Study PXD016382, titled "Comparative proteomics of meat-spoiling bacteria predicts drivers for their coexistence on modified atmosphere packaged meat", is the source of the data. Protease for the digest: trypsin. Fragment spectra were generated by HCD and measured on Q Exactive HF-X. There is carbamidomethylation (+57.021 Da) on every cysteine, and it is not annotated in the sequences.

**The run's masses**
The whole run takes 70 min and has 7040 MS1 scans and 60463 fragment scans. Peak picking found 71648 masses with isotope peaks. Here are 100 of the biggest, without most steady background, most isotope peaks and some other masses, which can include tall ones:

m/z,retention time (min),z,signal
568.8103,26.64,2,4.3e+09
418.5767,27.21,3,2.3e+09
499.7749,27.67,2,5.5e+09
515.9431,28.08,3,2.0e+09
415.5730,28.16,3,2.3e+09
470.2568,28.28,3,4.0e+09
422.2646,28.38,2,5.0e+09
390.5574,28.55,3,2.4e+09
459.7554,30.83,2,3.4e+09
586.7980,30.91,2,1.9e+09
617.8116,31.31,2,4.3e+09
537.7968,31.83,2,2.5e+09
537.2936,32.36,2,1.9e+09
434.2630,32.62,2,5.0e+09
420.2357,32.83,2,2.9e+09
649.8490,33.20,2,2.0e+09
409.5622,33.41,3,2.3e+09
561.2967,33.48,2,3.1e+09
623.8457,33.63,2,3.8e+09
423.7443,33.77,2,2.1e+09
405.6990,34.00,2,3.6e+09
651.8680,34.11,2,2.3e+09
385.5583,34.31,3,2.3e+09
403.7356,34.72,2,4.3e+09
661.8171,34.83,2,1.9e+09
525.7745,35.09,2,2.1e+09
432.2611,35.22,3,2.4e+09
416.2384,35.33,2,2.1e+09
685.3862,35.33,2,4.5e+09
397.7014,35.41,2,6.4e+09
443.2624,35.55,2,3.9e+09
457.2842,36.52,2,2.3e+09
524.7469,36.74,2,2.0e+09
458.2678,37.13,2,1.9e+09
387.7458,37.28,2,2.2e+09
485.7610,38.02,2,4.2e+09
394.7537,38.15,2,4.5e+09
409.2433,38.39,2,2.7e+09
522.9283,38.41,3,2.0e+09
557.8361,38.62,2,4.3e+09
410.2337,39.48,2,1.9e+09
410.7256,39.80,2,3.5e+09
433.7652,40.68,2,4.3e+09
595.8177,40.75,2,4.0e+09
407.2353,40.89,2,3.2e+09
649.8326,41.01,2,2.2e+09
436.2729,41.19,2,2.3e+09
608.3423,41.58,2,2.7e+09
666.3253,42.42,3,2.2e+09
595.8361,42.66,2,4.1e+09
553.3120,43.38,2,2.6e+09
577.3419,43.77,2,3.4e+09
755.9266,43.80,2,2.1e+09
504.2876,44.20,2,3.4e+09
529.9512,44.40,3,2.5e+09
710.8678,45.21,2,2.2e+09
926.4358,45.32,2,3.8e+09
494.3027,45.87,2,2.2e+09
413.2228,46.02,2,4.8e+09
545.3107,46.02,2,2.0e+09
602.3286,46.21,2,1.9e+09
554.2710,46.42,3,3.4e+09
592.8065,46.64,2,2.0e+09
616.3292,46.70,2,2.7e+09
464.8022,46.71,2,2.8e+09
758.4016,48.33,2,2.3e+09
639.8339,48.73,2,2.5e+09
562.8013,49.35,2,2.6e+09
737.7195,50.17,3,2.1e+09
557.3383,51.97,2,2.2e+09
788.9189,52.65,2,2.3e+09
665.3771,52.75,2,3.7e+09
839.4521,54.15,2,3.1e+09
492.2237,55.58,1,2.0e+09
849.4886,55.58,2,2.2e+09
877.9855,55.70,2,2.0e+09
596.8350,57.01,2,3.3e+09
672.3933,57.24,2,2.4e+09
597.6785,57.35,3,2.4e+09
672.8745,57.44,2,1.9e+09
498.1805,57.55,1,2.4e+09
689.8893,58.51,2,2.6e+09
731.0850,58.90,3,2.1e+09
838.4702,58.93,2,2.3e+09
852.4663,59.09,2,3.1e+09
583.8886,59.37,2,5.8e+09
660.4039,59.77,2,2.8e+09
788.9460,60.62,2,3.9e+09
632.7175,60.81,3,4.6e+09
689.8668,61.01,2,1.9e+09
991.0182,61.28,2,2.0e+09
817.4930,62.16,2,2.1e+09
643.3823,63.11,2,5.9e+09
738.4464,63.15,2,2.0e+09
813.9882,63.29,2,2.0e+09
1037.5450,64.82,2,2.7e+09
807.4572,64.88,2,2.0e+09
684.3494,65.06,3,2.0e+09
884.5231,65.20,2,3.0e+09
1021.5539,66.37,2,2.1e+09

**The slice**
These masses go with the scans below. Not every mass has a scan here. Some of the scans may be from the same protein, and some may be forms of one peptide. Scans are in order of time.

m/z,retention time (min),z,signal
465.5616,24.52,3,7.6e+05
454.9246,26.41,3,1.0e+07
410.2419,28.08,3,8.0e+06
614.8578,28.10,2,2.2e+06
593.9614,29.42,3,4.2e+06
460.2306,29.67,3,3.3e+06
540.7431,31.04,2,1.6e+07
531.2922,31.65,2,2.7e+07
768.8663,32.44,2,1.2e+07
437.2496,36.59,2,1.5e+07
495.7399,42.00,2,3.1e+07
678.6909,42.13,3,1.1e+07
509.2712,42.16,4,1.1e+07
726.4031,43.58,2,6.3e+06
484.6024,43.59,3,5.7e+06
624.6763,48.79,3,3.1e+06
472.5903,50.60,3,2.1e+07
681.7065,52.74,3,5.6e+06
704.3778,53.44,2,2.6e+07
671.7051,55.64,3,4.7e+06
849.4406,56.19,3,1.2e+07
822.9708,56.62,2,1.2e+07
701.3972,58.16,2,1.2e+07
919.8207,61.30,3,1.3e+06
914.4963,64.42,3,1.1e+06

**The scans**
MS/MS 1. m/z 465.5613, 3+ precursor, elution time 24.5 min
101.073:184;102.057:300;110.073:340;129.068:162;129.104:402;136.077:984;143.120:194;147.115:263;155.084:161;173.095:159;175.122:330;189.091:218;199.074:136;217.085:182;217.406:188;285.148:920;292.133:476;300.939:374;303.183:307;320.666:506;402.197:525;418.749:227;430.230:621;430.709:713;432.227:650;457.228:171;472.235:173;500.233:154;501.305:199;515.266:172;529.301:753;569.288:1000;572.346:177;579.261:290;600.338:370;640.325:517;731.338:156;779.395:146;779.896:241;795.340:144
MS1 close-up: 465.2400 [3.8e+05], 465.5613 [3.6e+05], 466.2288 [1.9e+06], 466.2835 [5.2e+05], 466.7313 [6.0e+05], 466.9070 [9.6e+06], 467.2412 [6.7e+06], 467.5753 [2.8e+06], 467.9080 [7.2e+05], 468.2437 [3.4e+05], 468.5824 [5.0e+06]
Possible sequences:
* RAMAVASEQEM(ox)R [0.90]
Labelled peaks:
mz,ion
175.12,y1
579.26,y4
795.34,y6
430.23,b4
529.30,b5
600.34,b6
515.27,y4-CH4SO
731.34,y6-CH4SO
501.31,a5
572.35,a6
101.07,imm. Q
102.06,imm. E

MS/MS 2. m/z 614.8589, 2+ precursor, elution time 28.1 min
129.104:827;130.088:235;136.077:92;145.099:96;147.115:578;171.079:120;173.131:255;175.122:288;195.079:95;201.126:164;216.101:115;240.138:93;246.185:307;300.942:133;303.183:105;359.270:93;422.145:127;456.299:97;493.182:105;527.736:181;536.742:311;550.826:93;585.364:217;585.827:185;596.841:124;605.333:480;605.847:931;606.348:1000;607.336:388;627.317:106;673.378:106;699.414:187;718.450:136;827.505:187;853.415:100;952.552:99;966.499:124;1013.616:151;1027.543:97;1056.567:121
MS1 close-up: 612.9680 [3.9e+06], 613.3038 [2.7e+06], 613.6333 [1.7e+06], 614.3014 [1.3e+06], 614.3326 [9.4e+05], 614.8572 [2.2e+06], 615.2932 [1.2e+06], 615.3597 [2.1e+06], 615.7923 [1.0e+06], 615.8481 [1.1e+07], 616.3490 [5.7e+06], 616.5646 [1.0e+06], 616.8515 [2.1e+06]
Possible sequences:
* QSSVKNPEIVK [0.99]
Labelled peaks:
mz,ion
147.12,y1
246.19,y2
359.27,y3
585.36,y5
699.41,y6
827.51,y7
1013.62,y9
550.83,y10++
216.10,b2
129.10,y1-H2O
130.09,y1-NH3
627.32,b6-NH3
853.42,b8-NH3
966.50,b9-NH3
605.85,parent-H2O++
606.35,parent-NH3++

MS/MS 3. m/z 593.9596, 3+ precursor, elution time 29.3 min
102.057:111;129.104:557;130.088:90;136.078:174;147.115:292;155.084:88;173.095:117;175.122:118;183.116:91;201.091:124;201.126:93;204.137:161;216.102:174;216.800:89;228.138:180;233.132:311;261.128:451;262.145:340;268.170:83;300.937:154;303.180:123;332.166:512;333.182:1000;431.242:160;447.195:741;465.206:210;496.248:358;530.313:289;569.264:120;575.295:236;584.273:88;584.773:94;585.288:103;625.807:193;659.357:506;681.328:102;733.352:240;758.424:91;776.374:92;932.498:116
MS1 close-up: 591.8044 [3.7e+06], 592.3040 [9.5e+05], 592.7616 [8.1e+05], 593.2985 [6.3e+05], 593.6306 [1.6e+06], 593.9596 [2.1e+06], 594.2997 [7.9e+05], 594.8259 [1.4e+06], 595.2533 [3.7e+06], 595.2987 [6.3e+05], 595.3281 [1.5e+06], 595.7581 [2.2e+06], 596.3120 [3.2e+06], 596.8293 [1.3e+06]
Possible sequences:
* EAISQLNDSSEESKNK isolated at M+1 [0.90]
Labelled peaks:
mz,ion
147.12,y1
569.26,y10++
625.81,y11++
733.35,y13++
201.09,b2
129.10,y1-H2O
130.09,y1-NH3
681.33,y12-NH3++
102.06,a1
173.10,a2

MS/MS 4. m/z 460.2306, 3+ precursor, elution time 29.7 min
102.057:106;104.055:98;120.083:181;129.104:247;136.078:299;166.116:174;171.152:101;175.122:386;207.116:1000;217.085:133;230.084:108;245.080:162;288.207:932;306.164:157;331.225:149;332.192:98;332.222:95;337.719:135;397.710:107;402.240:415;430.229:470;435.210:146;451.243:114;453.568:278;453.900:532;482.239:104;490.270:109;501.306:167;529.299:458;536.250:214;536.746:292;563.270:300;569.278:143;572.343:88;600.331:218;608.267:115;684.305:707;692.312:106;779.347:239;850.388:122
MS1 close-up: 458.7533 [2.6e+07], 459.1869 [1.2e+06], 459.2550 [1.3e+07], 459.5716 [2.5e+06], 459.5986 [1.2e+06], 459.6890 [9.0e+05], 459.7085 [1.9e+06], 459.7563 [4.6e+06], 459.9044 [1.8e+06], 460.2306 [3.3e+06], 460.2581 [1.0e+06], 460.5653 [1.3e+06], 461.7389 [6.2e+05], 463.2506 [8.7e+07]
Compared with scan 1, the neutral mass is about 15.99 Da lighter. Shared peaks include scan 1's b4, b5 and y1. Shifted by that mass: that scan's y4 to 563.27, y6 to 779.35.
Possible sequences:
* RAMAVASEQEMR [0.99]
Labelled peaks:
mz,ion
175.12,y1
306.16,y2
435.21,y3
563.27,y4
692.31,y5
779.35,y6
850.39,y7
430.23,b4
529.30,b5
501.31,a5
102.06,imm. E
104.06,imm. M

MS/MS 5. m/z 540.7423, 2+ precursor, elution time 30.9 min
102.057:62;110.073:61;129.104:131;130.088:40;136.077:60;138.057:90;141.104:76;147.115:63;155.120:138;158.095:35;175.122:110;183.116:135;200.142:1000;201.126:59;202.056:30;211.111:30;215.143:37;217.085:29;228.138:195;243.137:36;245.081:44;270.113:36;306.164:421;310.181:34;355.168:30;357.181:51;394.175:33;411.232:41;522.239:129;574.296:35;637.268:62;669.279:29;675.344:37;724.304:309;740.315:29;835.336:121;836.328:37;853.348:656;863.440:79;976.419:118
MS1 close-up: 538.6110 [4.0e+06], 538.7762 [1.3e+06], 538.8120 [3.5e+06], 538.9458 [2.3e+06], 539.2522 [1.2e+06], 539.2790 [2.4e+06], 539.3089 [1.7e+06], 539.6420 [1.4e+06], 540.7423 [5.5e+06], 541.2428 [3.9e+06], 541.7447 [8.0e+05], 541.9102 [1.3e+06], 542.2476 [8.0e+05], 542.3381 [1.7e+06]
Possible sequences:
* NIESDTDMR [0.99]
Labelled peaks:
mz,ion
175.12,y1
306.16,y2
522.24,y4
637.27,y5
724.30,y6
853.35,y7
228.14,b2
357.18,b3
158.10,y1-NH3
835.34,y7-H2O
836.33,y7-NH3
211.11,b2-NH3
200.14,a2
215.14,int. IE-CO
217.09,int. ES
243.14,int. IE
102.06,imm. E

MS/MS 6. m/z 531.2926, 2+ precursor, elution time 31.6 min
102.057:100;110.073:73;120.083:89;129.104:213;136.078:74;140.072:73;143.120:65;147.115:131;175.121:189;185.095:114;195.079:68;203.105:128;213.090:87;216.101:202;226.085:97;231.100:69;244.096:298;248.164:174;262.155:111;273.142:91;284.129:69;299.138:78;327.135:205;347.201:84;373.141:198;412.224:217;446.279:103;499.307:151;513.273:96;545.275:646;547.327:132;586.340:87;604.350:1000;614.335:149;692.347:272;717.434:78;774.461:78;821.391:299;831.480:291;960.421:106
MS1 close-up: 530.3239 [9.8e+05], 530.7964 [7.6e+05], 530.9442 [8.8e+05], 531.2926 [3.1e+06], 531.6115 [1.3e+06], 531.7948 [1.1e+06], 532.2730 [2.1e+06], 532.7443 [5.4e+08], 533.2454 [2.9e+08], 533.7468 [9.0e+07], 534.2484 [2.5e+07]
Possible sequences:
* ETGGIGTVATR [0.99]
Labelled peaks:
mz,ion
175.12,y1
446.28,y4
547.33,y5
604.35,y6
717.43,y7
774.46,y8
831.48,y9
231.10,b2
586.34,y6-H2O
213.09,b2-H2O
327.14,b4-H2O
102.06,a1
203.11,a2
216.10,int. TGG

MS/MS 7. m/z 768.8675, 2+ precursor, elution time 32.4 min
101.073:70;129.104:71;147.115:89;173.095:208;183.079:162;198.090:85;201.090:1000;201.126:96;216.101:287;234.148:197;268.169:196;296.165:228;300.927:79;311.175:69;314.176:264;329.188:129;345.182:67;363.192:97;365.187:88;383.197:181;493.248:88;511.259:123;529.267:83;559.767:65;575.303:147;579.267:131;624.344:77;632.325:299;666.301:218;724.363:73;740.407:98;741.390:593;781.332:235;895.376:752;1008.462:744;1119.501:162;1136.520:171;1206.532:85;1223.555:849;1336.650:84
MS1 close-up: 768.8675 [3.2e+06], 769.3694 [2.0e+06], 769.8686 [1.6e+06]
Possible sequences:
* EAISQLNDSSEESK [0.99]
Labelled peaks:
mz,ion
147.12,y1
234.15,y2
363.19,y3
579.27,y5
666.30,y6
781.33,y7
895.38,y8
1008.46,y9
1136.52,y10
1223.56,y11
1336.65,y12
201.09,b2
314.18,b3
529.27,b5
129.10,y1-H2O
345.18,y3-H2O
1119.50,y10-NH3
1206.53,y11-NH3
183.08,b2-H2O
296.17,b3-H2O
383.20,b4-H2O
511.26,b5-H2O
624.34,b6-H2O
173.10,a2
198.09,int. SQ-H2O
201.13,int. IS
216.10,int. SQ
311.18,int. ISQ-H2O
329.19,int. ISQ
101.07,imm. Q

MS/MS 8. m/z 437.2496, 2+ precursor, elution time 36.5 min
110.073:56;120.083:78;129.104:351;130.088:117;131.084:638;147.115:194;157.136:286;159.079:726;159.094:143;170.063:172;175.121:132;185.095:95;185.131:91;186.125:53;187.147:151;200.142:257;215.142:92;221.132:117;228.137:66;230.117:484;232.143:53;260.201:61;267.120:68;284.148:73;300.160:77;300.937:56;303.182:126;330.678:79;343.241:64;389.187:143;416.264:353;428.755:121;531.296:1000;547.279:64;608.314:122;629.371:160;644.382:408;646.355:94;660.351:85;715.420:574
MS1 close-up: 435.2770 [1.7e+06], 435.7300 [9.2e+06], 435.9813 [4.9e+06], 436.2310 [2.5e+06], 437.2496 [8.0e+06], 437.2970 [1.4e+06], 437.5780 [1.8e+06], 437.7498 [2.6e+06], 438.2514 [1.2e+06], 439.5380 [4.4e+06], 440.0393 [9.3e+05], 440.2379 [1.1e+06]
Possible sequences:
* SAAIDLAGR [0.99]
Labelled peaks:
mz,ion
175.12,y1
232.14,y2
303.18,y3
416.26,y4
531.30,y5
644.38,y6
715.42,y7
159.08,b2
230.12,b3
131.08,a2
157.14,int. AI-CO
185.13,int. AI
300.16,int. AID

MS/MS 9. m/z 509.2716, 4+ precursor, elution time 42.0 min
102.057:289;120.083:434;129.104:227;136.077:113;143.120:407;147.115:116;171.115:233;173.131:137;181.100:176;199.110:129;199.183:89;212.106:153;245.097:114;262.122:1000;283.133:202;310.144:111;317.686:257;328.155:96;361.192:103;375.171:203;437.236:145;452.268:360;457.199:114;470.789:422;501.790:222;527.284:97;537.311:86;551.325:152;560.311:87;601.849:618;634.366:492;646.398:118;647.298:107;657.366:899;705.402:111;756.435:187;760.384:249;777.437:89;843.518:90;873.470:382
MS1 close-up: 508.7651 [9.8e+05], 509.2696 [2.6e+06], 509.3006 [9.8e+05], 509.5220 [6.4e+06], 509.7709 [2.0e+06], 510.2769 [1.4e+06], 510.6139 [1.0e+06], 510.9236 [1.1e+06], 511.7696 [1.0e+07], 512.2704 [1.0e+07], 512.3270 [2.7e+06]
Possible sequences:
* VSDHHAIIPTEEAPNYLK [0.90]
Labelled peaks:
mz,ion
147.12,y1
537.31,y4
634.37,y5
317.69,y5++
705.40,y6
647.30,b6
760.38,b7
873.47,b8
437.24,b8++
129.10,y1-H2O
527.28,b10-H2O++
310.14,int. PTE-H2O
328.16,int. PTE
375.17,int. PNY
457.20,int. PTEE
102.06,imm. E
136.08,imm. Y

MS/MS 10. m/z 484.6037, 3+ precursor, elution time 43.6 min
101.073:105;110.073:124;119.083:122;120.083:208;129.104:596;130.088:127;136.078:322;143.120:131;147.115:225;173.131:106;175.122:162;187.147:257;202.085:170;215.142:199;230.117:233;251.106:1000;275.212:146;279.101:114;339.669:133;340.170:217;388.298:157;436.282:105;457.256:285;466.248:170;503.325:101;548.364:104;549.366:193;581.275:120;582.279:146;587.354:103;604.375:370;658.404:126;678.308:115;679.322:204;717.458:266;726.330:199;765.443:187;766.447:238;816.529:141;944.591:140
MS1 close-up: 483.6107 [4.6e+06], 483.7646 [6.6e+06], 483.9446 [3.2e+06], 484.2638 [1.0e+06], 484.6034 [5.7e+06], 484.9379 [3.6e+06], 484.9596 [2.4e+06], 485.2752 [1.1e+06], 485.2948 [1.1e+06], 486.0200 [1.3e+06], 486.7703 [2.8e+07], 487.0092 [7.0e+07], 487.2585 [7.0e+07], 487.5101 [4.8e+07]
Possible sequences:
* DYTQQVITDIKK [0.99]
Labelled peaks:
mz,ion
147.12,y1
275.21,y2
388.30,y3
503.33,y4
604.38,y5
717.46,y6
816.53,y7
944.59,y8
587.35,y10++
279.10,b2
129.10,y1-H2O
130.09,y1-NH3
251.11,a2
101.07,imm. Q
136.08,imm. Y

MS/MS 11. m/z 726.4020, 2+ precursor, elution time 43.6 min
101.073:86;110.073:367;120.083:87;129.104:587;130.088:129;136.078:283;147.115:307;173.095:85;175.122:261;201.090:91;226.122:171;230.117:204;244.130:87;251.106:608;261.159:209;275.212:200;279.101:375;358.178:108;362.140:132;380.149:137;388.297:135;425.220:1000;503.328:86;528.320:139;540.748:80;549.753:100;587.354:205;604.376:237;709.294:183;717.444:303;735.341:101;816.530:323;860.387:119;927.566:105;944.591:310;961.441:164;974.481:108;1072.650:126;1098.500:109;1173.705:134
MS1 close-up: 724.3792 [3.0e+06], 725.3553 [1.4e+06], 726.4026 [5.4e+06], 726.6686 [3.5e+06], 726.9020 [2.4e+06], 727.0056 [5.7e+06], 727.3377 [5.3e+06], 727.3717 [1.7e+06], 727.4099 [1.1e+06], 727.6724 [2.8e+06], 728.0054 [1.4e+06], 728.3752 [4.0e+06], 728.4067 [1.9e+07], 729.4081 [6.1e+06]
The same neutral mass as scan 10, in a different charge state and at about the same time. Shared peaks include scan 10's y1, y2, y3, y4, y5, y7, y8 and y10++.
Possible sequences:
* DYTQQVITDIKK [0.99]
Labelled peaks:
mz,ion
147.12,y1
275.21,y2
388.30,y3
503.33,y4
604.38,y5
816.53,y7
944.59,y8
1072.65,y9
1173.71,y10
587.35,y10++
279.10,b2
380.15,b3
735.34,b6
129.10,y1-H2O
130.09,y1-NH3
927.57,y8-NH3
528.32,y9-NH3++
362.14,b3-H2O
251.11,a2
230.12,int. TQ
358.18,int. TQQ
101.07,imm. Q
136.08,imm. Y

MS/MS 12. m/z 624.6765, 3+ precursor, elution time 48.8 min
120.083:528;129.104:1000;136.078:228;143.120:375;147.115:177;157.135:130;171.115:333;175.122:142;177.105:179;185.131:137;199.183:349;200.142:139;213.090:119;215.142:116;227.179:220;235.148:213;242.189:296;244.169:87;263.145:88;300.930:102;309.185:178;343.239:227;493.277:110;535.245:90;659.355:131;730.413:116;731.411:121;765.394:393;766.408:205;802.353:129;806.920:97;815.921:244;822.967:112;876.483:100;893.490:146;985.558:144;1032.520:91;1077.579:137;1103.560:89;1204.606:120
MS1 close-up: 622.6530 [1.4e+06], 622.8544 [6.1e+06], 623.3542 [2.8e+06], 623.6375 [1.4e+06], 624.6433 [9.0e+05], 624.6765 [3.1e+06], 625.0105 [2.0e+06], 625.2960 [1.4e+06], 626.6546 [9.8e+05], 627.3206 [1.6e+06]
Possible sequences:
* LKTPDLTADWEDKLAR [0.99]
Labelled peaks:
mz,ion
175.12,y1
244.17,y4++
731.41,y6
1032.52,y8
1103.56,y9
1204.61,y10
659.36,y11++
765.39,y13++
815.92,y14++
242.19,b2
343.24,b3
806.92,y14-H2O++

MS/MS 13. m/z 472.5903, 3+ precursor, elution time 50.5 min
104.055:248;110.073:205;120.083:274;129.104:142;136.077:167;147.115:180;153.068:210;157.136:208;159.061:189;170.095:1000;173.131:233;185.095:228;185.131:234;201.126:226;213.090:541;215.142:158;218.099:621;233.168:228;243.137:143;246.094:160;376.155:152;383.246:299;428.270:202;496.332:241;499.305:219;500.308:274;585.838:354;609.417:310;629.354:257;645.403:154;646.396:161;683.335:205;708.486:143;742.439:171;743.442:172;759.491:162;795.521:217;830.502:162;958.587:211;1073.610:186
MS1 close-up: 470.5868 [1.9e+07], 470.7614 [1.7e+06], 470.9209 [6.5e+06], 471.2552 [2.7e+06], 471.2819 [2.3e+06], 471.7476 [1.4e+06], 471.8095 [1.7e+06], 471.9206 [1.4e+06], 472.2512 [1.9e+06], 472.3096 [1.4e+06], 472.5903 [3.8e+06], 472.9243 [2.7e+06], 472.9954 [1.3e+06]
Possible sequences:
* NMPDYSVLIHVK [0.99]
Labelled peaks:
mz,ion
147.12,y1
383.25,y3
496.33,y4
609.42,y5
708.49,y6
795.52,y7
958.59,y8
1073.61,y9
585.84,y10++
246.09,b2
129.10,y1-H2O
218.10,a2
376.16,int. PDY
104.06,imm. M
110.07,imm. H
136.08,imm. Y

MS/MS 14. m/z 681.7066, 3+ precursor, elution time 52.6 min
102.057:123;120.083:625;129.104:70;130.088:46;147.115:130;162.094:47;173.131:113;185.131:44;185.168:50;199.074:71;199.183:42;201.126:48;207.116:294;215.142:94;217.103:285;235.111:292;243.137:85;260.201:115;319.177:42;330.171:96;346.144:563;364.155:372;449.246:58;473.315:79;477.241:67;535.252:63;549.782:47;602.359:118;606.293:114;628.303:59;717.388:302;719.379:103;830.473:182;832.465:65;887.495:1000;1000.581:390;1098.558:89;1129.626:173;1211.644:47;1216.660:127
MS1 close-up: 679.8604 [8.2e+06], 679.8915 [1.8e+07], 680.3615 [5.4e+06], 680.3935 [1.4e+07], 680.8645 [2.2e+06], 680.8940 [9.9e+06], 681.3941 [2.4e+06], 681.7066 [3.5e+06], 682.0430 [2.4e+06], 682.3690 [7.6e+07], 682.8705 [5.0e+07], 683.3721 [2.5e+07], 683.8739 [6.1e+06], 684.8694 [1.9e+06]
Possible sequences:
* LIERDDINEIIIATDSGR [0.90]
Labelled peaks:
mz,ion
319.18,y3
535.25,y5
606.29,y6
719.38,y7
832.47,y8
1098.56,b9
549.78,b9++
1211.64,b10
199.18,a2
102.06,imm. E

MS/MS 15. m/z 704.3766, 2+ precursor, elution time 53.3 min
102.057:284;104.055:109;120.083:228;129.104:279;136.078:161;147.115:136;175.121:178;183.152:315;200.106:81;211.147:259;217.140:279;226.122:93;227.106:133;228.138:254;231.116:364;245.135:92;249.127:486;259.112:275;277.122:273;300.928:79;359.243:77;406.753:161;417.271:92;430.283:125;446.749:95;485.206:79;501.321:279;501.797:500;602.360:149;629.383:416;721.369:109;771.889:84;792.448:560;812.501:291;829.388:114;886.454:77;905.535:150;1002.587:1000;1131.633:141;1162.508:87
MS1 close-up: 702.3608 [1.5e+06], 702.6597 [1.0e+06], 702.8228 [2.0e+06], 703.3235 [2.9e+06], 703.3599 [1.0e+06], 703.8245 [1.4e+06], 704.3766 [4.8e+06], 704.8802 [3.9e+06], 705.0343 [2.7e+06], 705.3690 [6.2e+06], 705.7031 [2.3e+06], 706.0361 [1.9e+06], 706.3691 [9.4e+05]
Possible sequences:
* EFEPLYQAALAR [0.99]
Labelled peaks:
mz,ion
175.12,y1
359.24,y3
430.28,y4
501.32,y5
629.38,y6
792.45,y7
905.54,y8
1002.59,y9
501.80,y9++
1131.63,y10
277.12,b2
259.11,b2-H2O
485.21,b4-H2O
102.06,a1
249.13,a2
183.15,int. PL-CO
200.11,int. QA
211.15,int. PL
227.11,int. EP
120.08,imm. F
136.08,imm. Y

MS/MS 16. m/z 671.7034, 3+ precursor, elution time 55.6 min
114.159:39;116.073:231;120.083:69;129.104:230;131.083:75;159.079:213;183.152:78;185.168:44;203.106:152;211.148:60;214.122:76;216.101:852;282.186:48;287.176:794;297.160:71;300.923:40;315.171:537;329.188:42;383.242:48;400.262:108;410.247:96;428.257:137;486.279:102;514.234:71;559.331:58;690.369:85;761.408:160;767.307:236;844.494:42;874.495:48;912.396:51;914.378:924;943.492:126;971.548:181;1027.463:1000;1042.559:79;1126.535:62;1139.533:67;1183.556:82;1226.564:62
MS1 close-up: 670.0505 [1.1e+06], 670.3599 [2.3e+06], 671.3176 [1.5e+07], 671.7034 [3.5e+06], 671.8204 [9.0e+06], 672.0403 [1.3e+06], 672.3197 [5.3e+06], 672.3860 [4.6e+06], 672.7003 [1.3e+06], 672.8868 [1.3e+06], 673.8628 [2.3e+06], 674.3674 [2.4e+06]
Possible sequences:
* AKVVESEAEVPLAMAEALR [0.90]
Labelled peaks:
mz,ion
559.33,y5
690.37,y6
761.41,y7
874.50,y8
971.55,y9
486.28,y9++
943.49,b9
1042.56,b10
282.19,b3-NH3

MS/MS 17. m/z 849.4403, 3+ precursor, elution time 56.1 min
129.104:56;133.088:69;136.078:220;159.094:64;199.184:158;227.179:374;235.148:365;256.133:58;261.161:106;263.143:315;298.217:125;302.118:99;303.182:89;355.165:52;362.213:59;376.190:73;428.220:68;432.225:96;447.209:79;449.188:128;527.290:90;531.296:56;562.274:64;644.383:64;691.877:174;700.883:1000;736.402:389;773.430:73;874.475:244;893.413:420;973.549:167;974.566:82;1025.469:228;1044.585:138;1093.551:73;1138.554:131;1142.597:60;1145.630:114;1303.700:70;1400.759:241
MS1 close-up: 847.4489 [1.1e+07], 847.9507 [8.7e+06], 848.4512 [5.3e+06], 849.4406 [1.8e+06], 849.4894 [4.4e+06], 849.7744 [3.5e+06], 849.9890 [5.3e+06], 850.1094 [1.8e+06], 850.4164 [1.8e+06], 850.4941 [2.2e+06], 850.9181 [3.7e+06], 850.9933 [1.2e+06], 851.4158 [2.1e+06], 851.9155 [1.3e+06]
Possible sequences:
* YVVTWALGHLVTNAQPEQYDNK [0.60]
Labelled peaks:
mz,ion
261.16,y2
376.19,y3
893.41,y7
447.21,y7++
1142.60,y20++
263.14,b2
362.21,b3
129.10,y1-H2O
235.15,a2
355.17,int. QPE
136.08,imm. Y
159.09,imm. W
Further peaks fit a co-eluting peptide: LLAPGTTAVTELVEQR [z=2] - b2 227.18, b3 298.22, y2 303.18, y3 432.23, y4 531.30, y5 644.38, y6 773.43, y7 874.48, y8 973.55, y9 1044.59, y10 1145.63, y12 1303.70, y13 1400.76

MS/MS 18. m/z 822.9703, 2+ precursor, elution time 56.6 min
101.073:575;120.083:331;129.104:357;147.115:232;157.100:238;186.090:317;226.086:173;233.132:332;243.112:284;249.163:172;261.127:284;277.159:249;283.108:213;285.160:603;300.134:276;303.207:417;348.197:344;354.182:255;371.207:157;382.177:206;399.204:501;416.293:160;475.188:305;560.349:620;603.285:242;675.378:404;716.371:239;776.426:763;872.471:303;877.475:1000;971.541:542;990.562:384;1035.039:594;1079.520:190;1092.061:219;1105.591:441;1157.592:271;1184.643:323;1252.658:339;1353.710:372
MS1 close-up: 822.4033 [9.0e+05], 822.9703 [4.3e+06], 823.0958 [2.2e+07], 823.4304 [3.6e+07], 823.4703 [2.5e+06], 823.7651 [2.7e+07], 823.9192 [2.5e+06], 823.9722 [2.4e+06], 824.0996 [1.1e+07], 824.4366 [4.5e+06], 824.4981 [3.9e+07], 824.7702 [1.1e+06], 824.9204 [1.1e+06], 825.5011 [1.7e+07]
Possible sequences:
* LYALNVVEQVNGGLR [0.90]
Labelled peaks:
mz,ion
872.47,y8
971.54,y9
277.16,b2
348.20,b3
249.16,a2
101.07,imm. Q
Further peaks fit a co-eluting peptide: VGQNPDFDKLTFDLTTDGSIGVK [z=3] - y1 147.12, b2 157.10, b3 285.16, y3 303.21, b4 399.20, y4 416.29, y6 560.35, y7 675.38, y8 776.43, y9 877.48, y10 990.56, y11 1105.59, y12 1252.66, y13 1353.71

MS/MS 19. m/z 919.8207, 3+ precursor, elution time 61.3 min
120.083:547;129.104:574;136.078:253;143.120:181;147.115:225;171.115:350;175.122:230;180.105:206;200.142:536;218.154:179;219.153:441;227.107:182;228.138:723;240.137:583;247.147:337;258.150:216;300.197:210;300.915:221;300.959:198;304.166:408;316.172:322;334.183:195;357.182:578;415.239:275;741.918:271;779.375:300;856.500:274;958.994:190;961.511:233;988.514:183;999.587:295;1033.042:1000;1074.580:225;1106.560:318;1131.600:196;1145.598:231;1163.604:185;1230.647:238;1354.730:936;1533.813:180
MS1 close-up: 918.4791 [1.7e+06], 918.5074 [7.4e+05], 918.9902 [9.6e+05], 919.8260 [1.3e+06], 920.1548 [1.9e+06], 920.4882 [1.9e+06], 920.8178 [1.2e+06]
Possible sequences:
* FVSVLM(ox)PATVYTEQTIEATIKDER [0.90]
Labelled peaks:
mz,ion
175.12,y1
304.17,y2
961.51,y8
1533.81,y13
1033.04,y18++
1106.56,y19++
247.15,b2
334.18,b3
316.17,b3-H2O
415.24,b4-H2O
219.15,a2
300.20,int. SVL
120.08,imm. F
136.08,imm. Y

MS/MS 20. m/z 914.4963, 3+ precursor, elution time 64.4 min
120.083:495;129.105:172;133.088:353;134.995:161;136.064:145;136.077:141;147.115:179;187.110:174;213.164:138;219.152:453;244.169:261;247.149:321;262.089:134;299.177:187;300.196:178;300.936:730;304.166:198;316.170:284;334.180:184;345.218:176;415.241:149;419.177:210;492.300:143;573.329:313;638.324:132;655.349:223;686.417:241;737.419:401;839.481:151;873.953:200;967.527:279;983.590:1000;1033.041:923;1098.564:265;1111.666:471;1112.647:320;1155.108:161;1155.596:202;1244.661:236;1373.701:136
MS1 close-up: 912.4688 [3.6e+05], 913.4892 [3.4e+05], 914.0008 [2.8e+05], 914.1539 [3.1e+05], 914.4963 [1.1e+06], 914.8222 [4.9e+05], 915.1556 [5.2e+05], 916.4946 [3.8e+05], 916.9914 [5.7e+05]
Possible sequences:
* QGIADAVIAAGLTDAENM(ox)PSIILDTPK isolated at M+1 [0.90]
Labelled peaks:
mz,ion
147.12,y1
244.17,y2
345.22,y3
573.33,y5
686.42,y6
983.59,y9
492.30,y9++
1244.66,y11
1373.70,y12
299.18,b3
655.35,b7
839.48,b9
967.53,b11
129.11,y1-H2O
638.32,b7-NH3

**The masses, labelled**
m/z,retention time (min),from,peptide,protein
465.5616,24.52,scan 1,RAMAVASEQEM(ox)R,yqfA
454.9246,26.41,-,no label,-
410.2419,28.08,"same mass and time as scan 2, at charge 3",QSSVKNPEIVK,topB
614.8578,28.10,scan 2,QSSVKNPEIVK,topB
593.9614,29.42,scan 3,EAISQLNDSSEESKNK isolated at M+1,yqfA
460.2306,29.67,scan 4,RAMAVASEQEMR,yqfA
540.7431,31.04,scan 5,NIESDTDMR,yqfA
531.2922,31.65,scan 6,ETGGIGTVATR,topB
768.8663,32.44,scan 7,EAISQLNDSSEESK,yqfA
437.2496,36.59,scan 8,SAAIDLAGR,yqfA
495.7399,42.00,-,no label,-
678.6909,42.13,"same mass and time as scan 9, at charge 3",VSDHHAIIPTEEAPNYLK,topB
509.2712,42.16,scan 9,VSDHHAIIPTEEAPNYLK,topB
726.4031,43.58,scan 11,DYTQQVITDIKK,topB
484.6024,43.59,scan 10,DYTQQVITDIKK,topB
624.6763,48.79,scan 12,LKTPDLTADWEDKLAR,topB
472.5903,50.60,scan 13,NMPDYSVLIHVK,acyP
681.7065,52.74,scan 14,LIERDDINEIIIATDSGR,topB
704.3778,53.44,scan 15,EFEPLYQAALAR,topB
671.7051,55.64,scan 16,AKVVESEAEVPLAMAEALR,yqfA
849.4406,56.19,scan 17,YVVTWALGHLVTNAQPEQYDNK (uncertain),"topB, if the peptide is right"
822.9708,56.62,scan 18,LYALNVVEQVNGGLR,topB
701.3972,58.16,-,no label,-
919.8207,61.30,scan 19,FVSVLM(ox)PATVYTEQTIEATIKDER,topB
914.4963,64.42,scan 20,QGIADAVIAAGLTDAENM(ox)PSIILDTPK isolated at M+1,-

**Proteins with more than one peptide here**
- Scans 1, 3, 4, 5, 7, 8 and 16: 6 peptides of Flotillin-like protein FloA (yqfA, A0A1D2LVS8). These scans cover residues 113-121, 258-269, 277-295 and 309-333 of its 335 residues.
- Scans 2, 6, 9, 10, 11, 12, 14, 15, 18 and 19: 9 peptides of DNA topoisomerase 3 (topB, A0A1D2K9H7). These scans cover residues 90-107, 152-163, 234-244, 361-378, 394-417, 498-508, 515-529, 545-560 and 577-588 of its 721 residues. Scan 17 may belong here too.